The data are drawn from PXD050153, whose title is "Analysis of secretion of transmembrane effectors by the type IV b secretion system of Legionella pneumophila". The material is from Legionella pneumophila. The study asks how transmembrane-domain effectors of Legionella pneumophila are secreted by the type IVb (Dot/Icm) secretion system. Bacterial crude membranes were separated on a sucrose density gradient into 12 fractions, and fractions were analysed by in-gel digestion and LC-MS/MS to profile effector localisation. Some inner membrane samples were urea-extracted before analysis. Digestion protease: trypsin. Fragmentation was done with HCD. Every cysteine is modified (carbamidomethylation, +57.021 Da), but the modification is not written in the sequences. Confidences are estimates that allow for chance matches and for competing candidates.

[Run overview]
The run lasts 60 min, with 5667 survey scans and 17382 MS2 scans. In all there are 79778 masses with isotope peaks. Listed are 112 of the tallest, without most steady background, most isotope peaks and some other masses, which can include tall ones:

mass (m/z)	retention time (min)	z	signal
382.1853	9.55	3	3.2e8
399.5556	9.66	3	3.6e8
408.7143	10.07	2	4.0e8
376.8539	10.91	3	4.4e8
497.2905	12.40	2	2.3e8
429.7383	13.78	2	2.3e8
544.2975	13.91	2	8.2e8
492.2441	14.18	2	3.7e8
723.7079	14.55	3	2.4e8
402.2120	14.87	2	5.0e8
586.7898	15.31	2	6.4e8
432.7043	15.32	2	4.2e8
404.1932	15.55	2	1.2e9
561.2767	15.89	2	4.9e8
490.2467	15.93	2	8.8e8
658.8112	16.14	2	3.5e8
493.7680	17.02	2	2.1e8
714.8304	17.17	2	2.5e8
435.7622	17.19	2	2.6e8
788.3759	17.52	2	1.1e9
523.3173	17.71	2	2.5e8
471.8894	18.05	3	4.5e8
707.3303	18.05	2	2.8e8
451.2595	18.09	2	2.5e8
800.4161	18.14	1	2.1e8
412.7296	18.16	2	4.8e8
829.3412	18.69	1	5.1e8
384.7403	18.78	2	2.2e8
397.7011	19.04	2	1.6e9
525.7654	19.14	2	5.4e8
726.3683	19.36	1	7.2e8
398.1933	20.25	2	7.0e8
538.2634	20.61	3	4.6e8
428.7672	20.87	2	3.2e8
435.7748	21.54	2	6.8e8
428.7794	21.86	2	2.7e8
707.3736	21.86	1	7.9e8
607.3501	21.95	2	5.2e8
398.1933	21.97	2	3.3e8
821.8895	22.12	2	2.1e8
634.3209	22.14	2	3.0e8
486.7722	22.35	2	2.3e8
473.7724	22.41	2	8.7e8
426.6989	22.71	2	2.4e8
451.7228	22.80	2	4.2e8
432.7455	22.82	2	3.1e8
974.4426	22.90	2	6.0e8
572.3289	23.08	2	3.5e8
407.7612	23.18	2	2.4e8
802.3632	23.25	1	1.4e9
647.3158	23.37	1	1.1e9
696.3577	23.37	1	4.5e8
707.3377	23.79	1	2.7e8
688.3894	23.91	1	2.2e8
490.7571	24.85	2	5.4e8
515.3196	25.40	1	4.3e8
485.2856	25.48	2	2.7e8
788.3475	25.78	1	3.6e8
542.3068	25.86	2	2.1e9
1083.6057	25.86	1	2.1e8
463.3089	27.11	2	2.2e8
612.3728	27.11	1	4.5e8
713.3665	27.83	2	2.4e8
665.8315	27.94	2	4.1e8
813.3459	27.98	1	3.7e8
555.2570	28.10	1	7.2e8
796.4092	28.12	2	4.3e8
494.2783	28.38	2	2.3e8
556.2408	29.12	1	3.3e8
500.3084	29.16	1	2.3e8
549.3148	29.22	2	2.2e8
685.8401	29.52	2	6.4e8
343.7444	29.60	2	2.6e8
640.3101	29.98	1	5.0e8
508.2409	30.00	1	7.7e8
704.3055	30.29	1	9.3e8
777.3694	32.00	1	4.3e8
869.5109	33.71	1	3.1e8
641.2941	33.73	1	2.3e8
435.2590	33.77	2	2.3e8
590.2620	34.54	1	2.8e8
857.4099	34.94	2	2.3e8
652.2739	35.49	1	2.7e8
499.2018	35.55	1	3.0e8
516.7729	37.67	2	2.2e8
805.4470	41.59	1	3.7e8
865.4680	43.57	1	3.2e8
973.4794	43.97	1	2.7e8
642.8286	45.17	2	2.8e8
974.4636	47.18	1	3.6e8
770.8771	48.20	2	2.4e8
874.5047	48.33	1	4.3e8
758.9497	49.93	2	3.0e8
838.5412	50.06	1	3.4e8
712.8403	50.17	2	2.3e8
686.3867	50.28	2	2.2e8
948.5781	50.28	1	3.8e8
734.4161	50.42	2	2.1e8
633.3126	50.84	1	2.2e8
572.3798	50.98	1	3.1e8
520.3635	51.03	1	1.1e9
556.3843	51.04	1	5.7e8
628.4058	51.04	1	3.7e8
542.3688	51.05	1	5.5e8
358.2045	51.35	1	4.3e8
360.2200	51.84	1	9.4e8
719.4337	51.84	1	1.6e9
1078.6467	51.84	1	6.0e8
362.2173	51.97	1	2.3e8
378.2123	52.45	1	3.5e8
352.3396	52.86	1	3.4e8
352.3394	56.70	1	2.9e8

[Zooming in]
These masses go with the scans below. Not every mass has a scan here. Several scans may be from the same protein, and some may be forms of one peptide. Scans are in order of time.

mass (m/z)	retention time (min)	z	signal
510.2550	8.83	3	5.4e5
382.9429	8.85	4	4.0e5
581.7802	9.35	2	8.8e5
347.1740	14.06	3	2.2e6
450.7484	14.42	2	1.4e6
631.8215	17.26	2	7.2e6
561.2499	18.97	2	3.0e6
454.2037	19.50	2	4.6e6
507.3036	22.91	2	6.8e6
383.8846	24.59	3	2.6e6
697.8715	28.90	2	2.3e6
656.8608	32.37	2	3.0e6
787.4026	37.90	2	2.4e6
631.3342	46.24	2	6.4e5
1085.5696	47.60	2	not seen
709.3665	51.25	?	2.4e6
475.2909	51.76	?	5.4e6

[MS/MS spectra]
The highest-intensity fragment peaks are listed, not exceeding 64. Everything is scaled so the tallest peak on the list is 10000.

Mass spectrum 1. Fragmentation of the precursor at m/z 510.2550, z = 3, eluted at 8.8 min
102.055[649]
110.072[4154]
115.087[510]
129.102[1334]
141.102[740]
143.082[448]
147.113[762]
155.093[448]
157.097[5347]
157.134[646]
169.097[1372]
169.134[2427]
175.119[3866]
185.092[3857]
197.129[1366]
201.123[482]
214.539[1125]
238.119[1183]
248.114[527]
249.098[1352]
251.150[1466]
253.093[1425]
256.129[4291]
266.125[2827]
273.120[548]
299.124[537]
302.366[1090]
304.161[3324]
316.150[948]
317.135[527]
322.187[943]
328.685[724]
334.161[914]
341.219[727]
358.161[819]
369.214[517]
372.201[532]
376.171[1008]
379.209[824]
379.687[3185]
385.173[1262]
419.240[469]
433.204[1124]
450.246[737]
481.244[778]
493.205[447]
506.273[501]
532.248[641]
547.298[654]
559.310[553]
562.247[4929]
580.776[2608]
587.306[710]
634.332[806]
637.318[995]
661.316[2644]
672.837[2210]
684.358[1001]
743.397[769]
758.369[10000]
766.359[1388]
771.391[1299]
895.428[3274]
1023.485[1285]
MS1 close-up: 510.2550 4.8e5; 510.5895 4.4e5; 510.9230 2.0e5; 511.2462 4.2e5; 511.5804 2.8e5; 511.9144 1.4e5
Fragment assignments:
ion	m/z
y1 +R	175.12
y2 +E	304.16
y3 +E	433.20
y4 +E	562.25
y5 +V	661.32
y6 +P	758.37
y6++	379.69
y7 +H	895.43
y8 +Q	1023.49
y9++ +H	580.78
y10++ +I	637.32
y11++ +A	672.84
y12+++ +P	481.24
b2 +SP	185.09
b3 +A	256.13
b4 +I	369.21
b5 +H	506.27
b6 +Q	634.33
b7 +H	771.39
b3-H2O	238.12
a2	157.10
a4	341.22
a7	743.40
int. PA-CO	141.10
int. PA	169.10
int. PV-CO	169.13
int. PV	197.13
int. IH	251.15
int. HQ	266.13
int. AIH	322.19
int. VEE	358.16
int. IHQ	379.21
int. PAIH	419.24
int. AIHQ	450.25
int. PAIHQ	547.30
int. PAIHQH	684.36
imm E	102.06
imm H	110.07
Interpretation: SPAIHQHPVEEER (prob. 99%)
Protein: Lysosomal dipeptide transporter MFSD1 (JBJ86_01990, A0AAN5SZP9)

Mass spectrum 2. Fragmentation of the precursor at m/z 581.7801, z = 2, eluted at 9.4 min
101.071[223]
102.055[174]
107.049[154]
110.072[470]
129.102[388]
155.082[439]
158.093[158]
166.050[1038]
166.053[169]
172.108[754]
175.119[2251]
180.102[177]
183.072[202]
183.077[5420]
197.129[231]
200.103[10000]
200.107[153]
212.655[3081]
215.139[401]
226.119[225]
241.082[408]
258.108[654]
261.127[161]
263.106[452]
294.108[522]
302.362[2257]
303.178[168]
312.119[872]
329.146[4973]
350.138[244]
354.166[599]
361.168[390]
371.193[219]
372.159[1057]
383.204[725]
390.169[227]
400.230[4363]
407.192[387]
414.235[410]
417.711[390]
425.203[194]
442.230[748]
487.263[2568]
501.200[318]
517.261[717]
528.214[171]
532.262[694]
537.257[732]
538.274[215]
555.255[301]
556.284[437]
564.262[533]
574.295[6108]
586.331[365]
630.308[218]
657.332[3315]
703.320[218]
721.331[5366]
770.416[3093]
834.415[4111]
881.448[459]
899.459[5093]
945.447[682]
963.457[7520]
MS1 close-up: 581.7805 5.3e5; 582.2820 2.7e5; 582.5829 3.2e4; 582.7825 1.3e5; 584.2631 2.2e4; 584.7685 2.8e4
Fragment assignments:
ion	m/z
y1 +R	175.12
y2 +Q	303.18
y3 +P	400.23
y4 +S	487.26
y5 +S	574.30
y6 +M(+15.99)	721.33
y6++	361.17
y7 +L	834.42
y7++	417.71
y8 +E	963.46
b2 +AQ	200.10
b3 +E	329.15
b4 +L	442.23
y1-NH3	158.09
y3-NH3	383.20
y5-H2O	556.28
y6-CH4SO	657.33
y6-H2O	703.32
y7-CH4SO	770.42
y8-CH4SO	899.46
y8-H2O	945.45
y9-H2O++	537.26
b2-NH3	183.08
b3-NH3	312.12
b4-NH3	425.20
a2	172.11
a4	414.24
int. PQ	226.12
int. QE	258.11
int. LM(+15.99)	261.13
int. QEL	371.19
int. ELM(+15.99)-H2O	372.16
int. ELM(+15.99)	390.17
imm Q	101.07
imm E	102.06
Interpretation: AQELM(+15.99)SSPQR (prob. 99%)
Protein: Bifunctional protein PutA (putA, Q5ZUU6)

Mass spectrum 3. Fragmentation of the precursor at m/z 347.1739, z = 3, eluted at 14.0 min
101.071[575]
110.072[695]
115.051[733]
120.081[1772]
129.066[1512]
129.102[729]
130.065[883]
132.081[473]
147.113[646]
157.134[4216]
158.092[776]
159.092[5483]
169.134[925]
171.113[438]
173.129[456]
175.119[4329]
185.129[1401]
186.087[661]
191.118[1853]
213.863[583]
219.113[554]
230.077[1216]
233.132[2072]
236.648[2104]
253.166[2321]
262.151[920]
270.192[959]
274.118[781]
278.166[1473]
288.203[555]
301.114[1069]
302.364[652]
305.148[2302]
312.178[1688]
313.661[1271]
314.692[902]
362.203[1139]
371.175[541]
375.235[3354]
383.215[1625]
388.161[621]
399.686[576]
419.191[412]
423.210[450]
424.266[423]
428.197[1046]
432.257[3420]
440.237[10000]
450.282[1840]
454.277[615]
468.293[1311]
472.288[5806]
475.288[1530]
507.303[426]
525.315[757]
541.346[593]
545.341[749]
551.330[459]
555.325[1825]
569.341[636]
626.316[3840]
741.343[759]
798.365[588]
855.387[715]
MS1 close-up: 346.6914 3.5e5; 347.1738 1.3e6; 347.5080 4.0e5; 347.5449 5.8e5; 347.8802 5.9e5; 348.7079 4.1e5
Fragment assignments:
ion	m/z
y1 +R	175.12
y2 +H	312.18
y3 +A	383.22
y4 +G	440.24
y5 +W	626.32
y5++	313.66
y6 +D	741.34
y6++	371.18
y7 +G	798.37
y7++	399.69
y8 +G	855.39
y8++	428.20
b2 +LA	185.13
y1-NH3	158.09
y4-NH3	423.21
y5-NH3++	305.15
y8-H2O++	419.19
a2	157.13
int. AG-CO	101.07
int. GG	115.05
int. AG	129.07
int. AGG	186.09
int. GGD	230.08
int. AGGD	301.11
imm H	110.07
imm W	159.09
Interpretation: LAGGDWGAHR (prob. 99%)
Protein: Bifunctional protein PutA (putA, Q5ZUU6)

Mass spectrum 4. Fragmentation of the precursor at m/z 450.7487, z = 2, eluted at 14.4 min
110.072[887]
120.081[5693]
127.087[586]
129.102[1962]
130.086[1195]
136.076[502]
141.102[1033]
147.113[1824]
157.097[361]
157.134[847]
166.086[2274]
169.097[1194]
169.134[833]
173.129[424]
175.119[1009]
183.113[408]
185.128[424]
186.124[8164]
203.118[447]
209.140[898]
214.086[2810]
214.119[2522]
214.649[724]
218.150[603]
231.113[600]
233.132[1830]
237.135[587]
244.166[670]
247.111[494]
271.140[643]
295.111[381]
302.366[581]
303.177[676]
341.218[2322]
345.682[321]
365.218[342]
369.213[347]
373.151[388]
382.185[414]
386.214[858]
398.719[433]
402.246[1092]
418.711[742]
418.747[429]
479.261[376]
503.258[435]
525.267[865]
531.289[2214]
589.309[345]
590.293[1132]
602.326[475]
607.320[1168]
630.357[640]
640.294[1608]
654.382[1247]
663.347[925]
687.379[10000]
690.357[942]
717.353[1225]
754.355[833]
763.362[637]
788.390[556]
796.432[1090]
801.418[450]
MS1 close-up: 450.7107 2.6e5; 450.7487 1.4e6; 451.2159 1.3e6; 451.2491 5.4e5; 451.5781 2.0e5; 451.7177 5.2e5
Fragment assignments:
ion	m/z
y1 +K	147.11
y2 +P	244.17
y3 +P	341.22
y6 +AEL	654.38
y7 +M(+15.99)	801.42
b2 +VM(+15.99)	247.11
y1-H2O	129.10
y1-NH3	130.09
b2-CH4SO	183.11
p-CH4SO++	418.75
Interpretation: VM(+15.99)AELPPK (prob. 80%)
Protein: Bifunctional protein PutA (putA, Q5ZUU6), if the peptide is right

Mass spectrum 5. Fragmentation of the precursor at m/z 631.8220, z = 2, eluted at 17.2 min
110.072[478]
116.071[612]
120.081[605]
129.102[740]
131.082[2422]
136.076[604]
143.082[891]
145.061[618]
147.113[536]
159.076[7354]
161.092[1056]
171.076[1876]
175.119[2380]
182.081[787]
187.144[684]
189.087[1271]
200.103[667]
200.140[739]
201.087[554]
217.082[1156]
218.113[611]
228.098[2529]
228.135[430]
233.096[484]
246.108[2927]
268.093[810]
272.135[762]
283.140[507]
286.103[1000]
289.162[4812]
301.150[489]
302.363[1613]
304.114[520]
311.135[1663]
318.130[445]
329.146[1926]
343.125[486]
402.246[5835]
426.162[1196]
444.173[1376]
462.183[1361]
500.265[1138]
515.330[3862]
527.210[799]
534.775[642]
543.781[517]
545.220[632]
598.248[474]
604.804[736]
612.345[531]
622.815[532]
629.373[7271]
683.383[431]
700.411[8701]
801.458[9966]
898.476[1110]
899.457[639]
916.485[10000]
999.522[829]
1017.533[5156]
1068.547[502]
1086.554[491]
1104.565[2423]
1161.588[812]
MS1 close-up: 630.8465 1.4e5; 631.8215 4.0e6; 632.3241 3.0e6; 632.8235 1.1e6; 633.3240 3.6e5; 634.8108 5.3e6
Fragment assignments:
ion	m/z
y1 +R	175.12
y2 +N	289.16
y3 +I	402.25
y4 +L	515.33
y5 +N	629.37
y6 +A	700.41
y7 +T	801.46
y8 +D	916.49
y9 +T	1017.53
y10 +S	1104.57
y11 +G	1161.59
b2 +TG	159.08
b3 +S	246.11
b5 +TD	462.18
y2-NH3	272.14
y5-NH3	612.35
y6-NH3	683.38
y8-H2O	898.48
y8-NH3	899.46
y9-H2O	999.52
y9-H2O++	500.27
y10-H2O	1086.55
y10-H2O++	543.78
b3-H2O	228.10
b4-H2O	329.15
b5-H2O	444.17
b6-H2O	545.22
a2	131.08
a3	218.11
p-H2O++	622.82
int. GS	145.06
int. ST-CO	161.09
int. ST-H2O	171.08
int. ST	189.09
int. NL-CO	200.14
int. TD	217.08
int. NL	228.14
int. STD-H2O	286.10
int. STD	304.11
int. TDT	318.13
Interpretation: TGSTDTANLINR (prob. 99%)
Protein: Bifunctional protein PutA (putA, Q5ZUU6)

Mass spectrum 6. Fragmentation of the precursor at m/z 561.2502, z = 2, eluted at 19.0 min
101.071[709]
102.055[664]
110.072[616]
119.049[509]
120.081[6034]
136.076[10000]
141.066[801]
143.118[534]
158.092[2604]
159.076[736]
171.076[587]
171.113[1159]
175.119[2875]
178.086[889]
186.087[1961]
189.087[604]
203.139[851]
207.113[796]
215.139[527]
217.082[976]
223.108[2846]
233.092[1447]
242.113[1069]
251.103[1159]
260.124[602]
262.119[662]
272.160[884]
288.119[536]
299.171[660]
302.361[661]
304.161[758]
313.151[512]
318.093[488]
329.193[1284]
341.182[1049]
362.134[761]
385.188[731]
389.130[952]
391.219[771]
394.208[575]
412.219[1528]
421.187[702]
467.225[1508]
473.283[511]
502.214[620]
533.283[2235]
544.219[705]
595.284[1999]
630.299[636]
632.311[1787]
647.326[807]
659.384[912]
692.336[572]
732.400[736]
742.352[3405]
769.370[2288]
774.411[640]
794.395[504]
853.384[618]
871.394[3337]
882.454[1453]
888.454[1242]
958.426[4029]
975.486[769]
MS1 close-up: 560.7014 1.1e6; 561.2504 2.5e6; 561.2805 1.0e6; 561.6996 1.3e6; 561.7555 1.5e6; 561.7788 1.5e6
Fragment assignments:
ion	m/z
y1 +R	175.12
y2 +E	304.16
y3 +Y	467.23
y4 +Q	595.28
y5 +F	742.35
y6 +E	871.39
y7 +S	958.43
b2 +YS	251.10
y1-NH3	158.09
y6-H2O	853.38
b2-H2O	233.09
b3-H2O	362.13
a2	223.11
int. SE-CO	189.09
int. SE	217.08
imm Q	101.07
imm E	102.06
imm F	120.08
imm Y	136.08
Interpretation: YSEFQYER (prob. 99%)
Protein: Bifunctional protein PutA (putA, Q5ZUU6)
Likely also present: NAISDNAIIHGSAQNR, 3+, precursor 560.95. Ions: b2 186.09, b3 299.17, y6 632.31, y7 769.37, y8 882.45

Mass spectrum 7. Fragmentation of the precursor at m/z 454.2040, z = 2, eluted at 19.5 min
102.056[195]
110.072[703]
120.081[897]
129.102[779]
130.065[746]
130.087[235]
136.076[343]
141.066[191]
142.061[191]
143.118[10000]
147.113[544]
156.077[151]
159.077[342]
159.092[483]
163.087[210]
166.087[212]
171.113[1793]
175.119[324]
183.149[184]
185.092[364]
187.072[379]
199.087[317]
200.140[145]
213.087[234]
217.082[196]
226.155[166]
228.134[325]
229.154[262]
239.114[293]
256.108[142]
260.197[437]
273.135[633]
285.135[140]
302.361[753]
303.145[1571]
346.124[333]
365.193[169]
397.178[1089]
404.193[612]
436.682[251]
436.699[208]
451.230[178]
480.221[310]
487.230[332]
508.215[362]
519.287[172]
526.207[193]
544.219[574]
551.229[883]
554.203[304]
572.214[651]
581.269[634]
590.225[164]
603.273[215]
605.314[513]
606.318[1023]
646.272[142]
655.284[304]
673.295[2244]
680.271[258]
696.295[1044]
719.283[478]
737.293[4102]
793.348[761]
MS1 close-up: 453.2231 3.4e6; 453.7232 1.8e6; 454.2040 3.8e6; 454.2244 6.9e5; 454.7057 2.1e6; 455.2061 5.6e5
Fragment assignments: no ion series assigned
Interpretation: no reliable match

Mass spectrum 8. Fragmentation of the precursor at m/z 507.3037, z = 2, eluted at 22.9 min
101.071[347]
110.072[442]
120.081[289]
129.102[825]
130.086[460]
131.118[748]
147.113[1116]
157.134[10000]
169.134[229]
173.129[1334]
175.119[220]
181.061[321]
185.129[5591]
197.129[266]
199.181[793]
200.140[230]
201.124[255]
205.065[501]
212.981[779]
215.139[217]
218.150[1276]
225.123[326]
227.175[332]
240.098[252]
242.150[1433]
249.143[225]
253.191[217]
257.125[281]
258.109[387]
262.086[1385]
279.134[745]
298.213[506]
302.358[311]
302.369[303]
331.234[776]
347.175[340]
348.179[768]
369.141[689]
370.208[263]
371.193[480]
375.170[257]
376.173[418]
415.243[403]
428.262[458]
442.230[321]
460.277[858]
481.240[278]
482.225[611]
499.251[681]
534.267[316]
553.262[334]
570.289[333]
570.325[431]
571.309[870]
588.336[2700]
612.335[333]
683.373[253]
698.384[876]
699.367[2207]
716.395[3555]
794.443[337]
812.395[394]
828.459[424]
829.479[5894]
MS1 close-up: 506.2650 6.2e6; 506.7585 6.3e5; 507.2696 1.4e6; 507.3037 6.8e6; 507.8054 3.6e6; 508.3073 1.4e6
Fragment assignments:
ion	m/z
y1 +K	147.11
y2 +A	218.15
y3 +L	331.23
y4 +E	460.28
y5 +Q	588.34
y6 +Q	716.40
y7 +L	829.48
y7++	415.24
b2 +AL	185.13
b3 +L	298.21
b6 +QQE	683.37
y1-H2O	129.10
y1-NH3	130.09
y2-H2O	200.14
y2-NH3	201.12
y5-H2O	570.33
y5-NH3	571.31
y6-H2O	698.38
y6-NH3	699.37
a2	157.13
int. LL-CO	199.18
int. LL	227.18
int. QE-H2O	240.10
int. LQ	242.15
int. QQ	257.13
int. QE	258.11
int. LQQ	370.21
int. QEL	371.19
int. QELA	442.23
int. LQQE	499.25
imm Q	101.07
Interpretation: ALLQQELAK (prob. 99%)
Protein: Bifunctional protein PutA (putA, Q5ZUU6)

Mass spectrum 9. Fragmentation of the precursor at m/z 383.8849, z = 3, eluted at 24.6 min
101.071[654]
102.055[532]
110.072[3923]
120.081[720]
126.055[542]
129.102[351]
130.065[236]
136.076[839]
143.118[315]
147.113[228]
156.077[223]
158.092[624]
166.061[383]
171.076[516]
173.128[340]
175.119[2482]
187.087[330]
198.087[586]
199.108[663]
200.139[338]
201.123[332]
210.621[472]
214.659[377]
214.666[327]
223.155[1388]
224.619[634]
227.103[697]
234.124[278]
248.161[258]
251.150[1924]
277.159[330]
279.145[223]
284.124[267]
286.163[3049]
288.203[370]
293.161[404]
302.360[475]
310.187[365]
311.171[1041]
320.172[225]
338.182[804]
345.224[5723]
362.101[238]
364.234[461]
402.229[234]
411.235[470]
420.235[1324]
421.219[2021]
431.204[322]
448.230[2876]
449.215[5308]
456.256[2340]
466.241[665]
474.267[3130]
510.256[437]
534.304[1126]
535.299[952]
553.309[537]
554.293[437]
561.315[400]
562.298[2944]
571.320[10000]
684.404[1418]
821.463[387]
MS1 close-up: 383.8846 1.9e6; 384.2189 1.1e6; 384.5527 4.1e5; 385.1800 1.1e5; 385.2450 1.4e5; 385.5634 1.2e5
Fragment assignments:
ion	m/z
y1 +R	175.12
y2 +L	288.20
y3 +G	345.22
y4 +E	474.27
y5 +P	571.32
y5++	286.16
y6 +L	684.40
y7 +H	821.46
y7++	411.24
b4	466.24
y1-NH3	158.09
y4-H2O	456.26
y5-H2O	553.31
y5-NH3	554.29
y5-H2O++	277.16
y7-H2O++	402.23
b2-H2O	198.09
b3-H2O	311.17
b4-H2O	448.23
b4-NH3	449.22
b4-H2O++	224.62
b5-H2O	561.32
b5-NH3	562.30
a1	101.07
int. SI-CO	173.13
int. PE-CO	199.11
int. SI	201.12
int. IH-CO	223.16
int. PE	227.10
int. IH	251.15
int. PEG	284.12
int. SIH-H2O	320.17
int. SIH	338.18
int. IHL	364.23
imm E	102.06
imm H	110.07
Interpretation: QSIHLPEGLR (prob. 99%)
Protein: Bifunctional protein PutA (putA, Q5ZUU6)

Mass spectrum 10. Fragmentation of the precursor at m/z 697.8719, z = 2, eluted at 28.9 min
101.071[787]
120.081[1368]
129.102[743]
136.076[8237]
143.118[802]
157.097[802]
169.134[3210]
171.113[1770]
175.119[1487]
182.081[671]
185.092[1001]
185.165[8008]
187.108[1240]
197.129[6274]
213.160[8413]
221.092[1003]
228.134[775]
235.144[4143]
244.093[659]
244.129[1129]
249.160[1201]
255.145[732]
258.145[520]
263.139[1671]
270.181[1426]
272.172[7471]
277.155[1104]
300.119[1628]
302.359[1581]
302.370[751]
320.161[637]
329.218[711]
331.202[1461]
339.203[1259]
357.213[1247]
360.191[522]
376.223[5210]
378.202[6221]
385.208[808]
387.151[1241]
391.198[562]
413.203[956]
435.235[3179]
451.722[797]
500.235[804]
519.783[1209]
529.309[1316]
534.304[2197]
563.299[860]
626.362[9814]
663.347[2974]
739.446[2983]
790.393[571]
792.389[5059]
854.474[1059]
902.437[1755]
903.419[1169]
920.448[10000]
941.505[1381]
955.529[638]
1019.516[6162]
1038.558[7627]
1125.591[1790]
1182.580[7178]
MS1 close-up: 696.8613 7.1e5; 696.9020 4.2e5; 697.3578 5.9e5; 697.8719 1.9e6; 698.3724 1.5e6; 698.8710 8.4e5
Fragment assignments:
ion	m/z
y1 +R	175.12
y2 +P	272.17
y3 +Y	435.24
y4 +V	534.30
y5 +E	663.35
y6 +E	792.39
y7 +Q	920.45
y8 +V	1019.52
y9 +Y	1182.58
b2 +VL	213.16
b3 +Y	376.22
y2-NH3	255.15
y7-H2O	902.44
y7-NH3	903.42
y7-H2O++	451.72
a2	185.17
int. VQ	228.13
int. YV-CO	235.14
int. LY-CO	249.16
int. YV	263.14
int. LY	277.16
int. VYP	360.19
int. QEE	387.15
int. YVQ	391.20
imm Q	101.07
imm Y	136.08
Interpretation: VLYVQEEVYPR (prob. 99%)
Protein: Bifunctional protein PutA (putA, Q5ZUU6)

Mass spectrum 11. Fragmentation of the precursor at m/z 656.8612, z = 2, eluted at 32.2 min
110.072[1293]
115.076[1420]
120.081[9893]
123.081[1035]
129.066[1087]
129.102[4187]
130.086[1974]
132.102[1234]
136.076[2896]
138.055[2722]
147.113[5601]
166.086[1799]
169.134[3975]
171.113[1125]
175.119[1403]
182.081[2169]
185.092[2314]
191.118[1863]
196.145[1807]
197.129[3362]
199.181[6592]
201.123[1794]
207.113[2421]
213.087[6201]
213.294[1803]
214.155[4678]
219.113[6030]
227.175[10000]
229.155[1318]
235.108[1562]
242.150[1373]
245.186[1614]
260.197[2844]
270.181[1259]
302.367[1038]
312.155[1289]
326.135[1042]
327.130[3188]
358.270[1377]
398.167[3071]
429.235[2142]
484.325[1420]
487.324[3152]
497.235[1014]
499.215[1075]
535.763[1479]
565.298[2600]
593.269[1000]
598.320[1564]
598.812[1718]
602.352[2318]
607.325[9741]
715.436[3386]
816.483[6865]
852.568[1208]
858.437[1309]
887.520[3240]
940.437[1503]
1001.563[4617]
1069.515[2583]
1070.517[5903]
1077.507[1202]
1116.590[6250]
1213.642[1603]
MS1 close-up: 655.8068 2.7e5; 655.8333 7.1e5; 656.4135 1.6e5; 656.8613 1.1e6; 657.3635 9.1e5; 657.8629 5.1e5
Fragment assignments:
ion	m/z
y1 +K	147.11
y2 +I	260.20
y4 +NL	487.32
y5 +D	602.35
y6 +I	715.44
y7 +T	816.48
y8 +A	887.52
y9 +N	1001.56
y10 +D	1116.59
y11 +P	1213.64
y11++	607.33
b2 +VP	197.13
b3 +D	312.16
b5 +NA	497.24
b9	940.44
y1-H2O	129.10
y1-NH3	130.09
y11-H2O++	598.32
y11-NH3++	598.81
a2	169.13
int. PDN	327.13
int. PDNA	398.17
int. PDNAT	499.22
Interpretation: VPDNATIDNLIK (prob. 99%)
Protein: Bifunctional protein PutA (putA, Q5ZUU6)

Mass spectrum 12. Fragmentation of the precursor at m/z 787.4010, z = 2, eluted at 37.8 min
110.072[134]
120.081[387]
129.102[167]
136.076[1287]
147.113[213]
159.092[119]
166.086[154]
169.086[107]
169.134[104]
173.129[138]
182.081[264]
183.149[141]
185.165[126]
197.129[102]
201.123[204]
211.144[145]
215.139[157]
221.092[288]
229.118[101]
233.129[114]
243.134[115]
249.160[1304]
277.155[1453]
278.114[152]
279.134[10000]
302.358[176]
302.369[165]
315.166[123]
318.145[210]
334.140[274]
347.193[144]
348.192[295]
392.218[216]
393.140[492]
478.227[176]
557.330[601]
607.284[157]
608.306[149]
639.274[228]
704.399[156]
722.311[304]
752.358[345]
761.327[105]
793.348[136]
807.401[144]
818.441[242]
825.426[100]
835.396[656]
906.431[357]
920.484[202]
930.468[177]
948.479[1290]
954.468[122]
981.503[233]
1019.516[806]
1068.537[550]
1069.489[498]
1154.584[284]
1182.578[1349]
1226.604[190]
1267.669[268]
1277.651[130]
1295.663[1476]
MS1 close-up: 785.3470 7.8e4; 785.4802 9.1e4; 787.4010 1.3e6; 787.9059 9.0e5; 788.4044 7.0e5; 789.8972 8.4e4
Fragment assignments:
ion	m/z
y1 +Y	182.08
y2 +P	279.13
y3 +L	392.22
y11	1226.60
b2 +IY	277.16
b3 +A	348.19
b8	825.43
b9 +E	954.47
b10 +D	1069.49
b11 +L	1182.58
b12 +L	1295.66
y8-H2O++	478.23
b12-H2O	1277.65
a2	249.16
a11	1154.58
a12	1267.67
int. PV-CO	169.13
int. LP-CO	183.15
int. PV	197.13
int. DL-CO	201.12
int. LP	211.14
int. DL	229.12
int. PVGSHE	607.28
imm H	110.07
imm Y	136.08
Interpretation: IYAPVGSHEDLLPY (prob. 99%)
Protein: Bifunctional protein PutA (putA, Q5ZUU6)

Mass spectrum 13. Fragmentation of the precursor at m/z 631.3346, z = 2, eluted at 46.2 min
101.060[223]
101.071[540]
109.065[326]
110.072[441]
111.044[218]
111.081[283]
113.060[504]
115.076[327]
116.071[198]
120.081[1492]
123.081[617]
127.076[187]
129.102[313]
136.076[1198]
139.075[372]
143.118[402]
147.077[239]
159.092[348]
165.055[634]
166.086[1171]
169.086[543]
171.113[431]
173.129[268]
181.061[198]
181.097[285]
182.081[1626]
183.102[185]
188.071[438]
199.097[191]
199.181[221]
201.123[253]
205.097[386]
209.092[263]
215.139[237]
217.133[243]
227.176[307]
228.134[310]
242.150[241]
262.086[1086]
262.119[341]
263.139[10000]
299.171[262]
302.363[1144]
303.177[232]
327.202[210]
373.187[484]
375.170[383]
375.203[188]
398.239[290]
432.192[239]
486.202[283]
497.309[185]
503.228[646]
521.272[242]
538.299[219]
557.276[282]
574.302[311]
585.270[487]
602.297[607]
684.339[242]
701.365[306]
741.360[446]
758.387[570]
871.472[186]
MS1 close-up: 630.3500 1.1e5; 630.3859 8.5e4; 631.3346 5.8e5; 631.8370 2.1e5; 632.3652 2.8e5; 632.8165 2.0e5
Fragment assignments:
ion	m/z
y1 +F	166.09
y2 +P	263.14
b2 +NM(+15.99)	262.09
b3 +I	375.17
b4 +G	432.19
b5 +A	503.23
b6 +V	602.30
b7 +V	701.37
b8 +G	758.39
b9 +L	871.47
y3-H2O	373.19
b5-NH3	486.20
b6-CH4SO	538.30
b6-NH3	585.27
b7-NH3	684.34
b8-NH3	741.36
a6	574.30
int. IG-CO	143.12
int. IG	171.11
int. GAV	228.13
int. LQ	242.15
int. GLQ	299.17
int. GAVV	327.20
int. VGLQ	398.24
imm Q	101.07
imm F	120.08
Interpretation: NM(+15.99)IGAVVGLQPF (prob. 99%)
Protein: Bifunctional protein PutA (putA, Q5ZUU6)

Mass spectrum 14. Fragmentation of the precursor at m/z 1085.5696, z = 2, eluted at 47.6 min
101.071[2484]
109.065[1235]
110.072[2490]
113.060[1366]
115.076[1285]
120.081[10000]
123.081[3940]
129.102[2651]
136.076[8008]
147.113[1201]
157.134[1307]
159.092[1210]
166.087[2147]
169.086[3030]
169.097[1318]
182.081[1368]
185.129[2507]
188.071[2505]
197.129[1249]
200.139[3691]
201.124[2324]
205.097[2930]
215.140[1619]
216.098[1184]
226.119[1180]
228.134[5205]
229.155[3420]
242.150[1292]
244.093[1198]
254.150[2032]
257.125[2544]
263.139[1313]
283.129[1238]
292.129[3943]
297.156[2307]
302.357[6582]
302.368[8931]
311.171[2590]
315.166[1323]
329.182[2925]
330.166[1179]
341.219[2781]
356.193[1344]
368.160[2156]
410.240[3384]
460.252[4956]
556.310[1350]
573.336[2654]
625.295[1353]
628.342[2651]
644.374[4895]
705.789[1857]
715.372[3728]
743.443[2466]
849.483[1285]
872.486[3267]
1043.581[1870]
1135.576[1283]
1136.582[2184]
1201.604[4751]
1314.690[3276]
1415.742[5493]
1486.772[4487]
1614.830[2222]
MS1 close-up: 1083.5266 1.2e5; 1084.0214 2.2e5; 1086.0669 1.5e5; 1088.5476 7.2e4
Fragment assignments:
ion	m/z
y1 +K	147.11
y4 +NQA	460.25
y5 +L	573.34
y6 +A	644.37
y7 +V	743.44
y8 +E	872.49
y11 +DDV	1201.60
y12 +L	1314.69
y13 +T	1415.74
y14 +A	1486.77
y15 +Q	1614.83
b2 +AI	185.13
b3 +G	242.15
b4 +S	329.18
b6 +VQ	556.31
y1-H2O	129.10
y2-H2O	200.14
y2-NH3	201.12
b4-H2O	311.17
b5-H2O	410.24
a2	157.13
int. SVQ-H2O	297.16
int. SVQ	315.17
int. TLD	330.17
int. VQQ	356.19
imm Q	101.07
Interpretation: AIGSVQQATLDDVEVALNQAK (prob. 99%)
Protein: Bifunctional protein PutA (putA, Q5ZUU6)

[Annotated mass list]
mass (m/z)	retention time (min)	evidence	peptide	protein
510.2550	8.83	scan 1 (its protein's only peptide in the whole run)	SPAIHQHPVEEER	Lysosomal dipeptide transporter MFSD1 (A0AAN5SZP9) (rests on one peptide)
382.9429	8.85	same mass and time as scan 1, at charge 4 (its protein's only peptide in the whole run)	SPAIHQHPVEEER	Lysosomal dipeptide transporter MFSD1 (A0AAN5SZP9) (rests on one peptide)
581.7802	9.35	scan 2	AQELM(+15.99)SSPQR	putA
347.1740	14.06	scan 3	LAGGDWGAHR	putA
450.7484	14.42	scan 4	VM(+15.99)AELPPK (uncertain)	putA, if the peptide is right
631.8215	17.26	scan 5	TGSTDTANLINR	putA
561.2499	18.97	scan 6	YSEFQYER	putA
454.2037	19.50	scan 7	not assigned	-
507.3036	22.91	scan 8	ALLQQELAK	putA
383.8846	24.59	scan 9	QSIHLPEGLR	putA
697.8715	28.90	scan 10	VLYVQEEVYPR	putA
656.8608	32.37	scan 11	VPDNATIDNLIK	putA
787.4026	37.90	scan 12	IYAPVGSHEDLLPY	putA
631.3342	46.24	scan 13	NM(+15.99)IGAVVGLQPF	putA
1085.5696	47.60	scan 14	AIGSVQQATLDDVEVALNQAK	putA
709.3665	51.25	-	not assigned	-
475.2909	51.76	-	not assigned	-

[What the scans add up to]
- Scans 2, 3, 5, 6, 8, 9, 10, 11, 12, 13 and 14: 11 peptides of Bifunctional protein PutA (putA, Q5ZUU6). These scans cover residues 9-18, 98-109, 112-121, 262-269, 458-471, 544-552, 586-606, 671-680, 781-792, 846-856 and 996-1007 of its 1054 residues. Scan 4 may belong here too.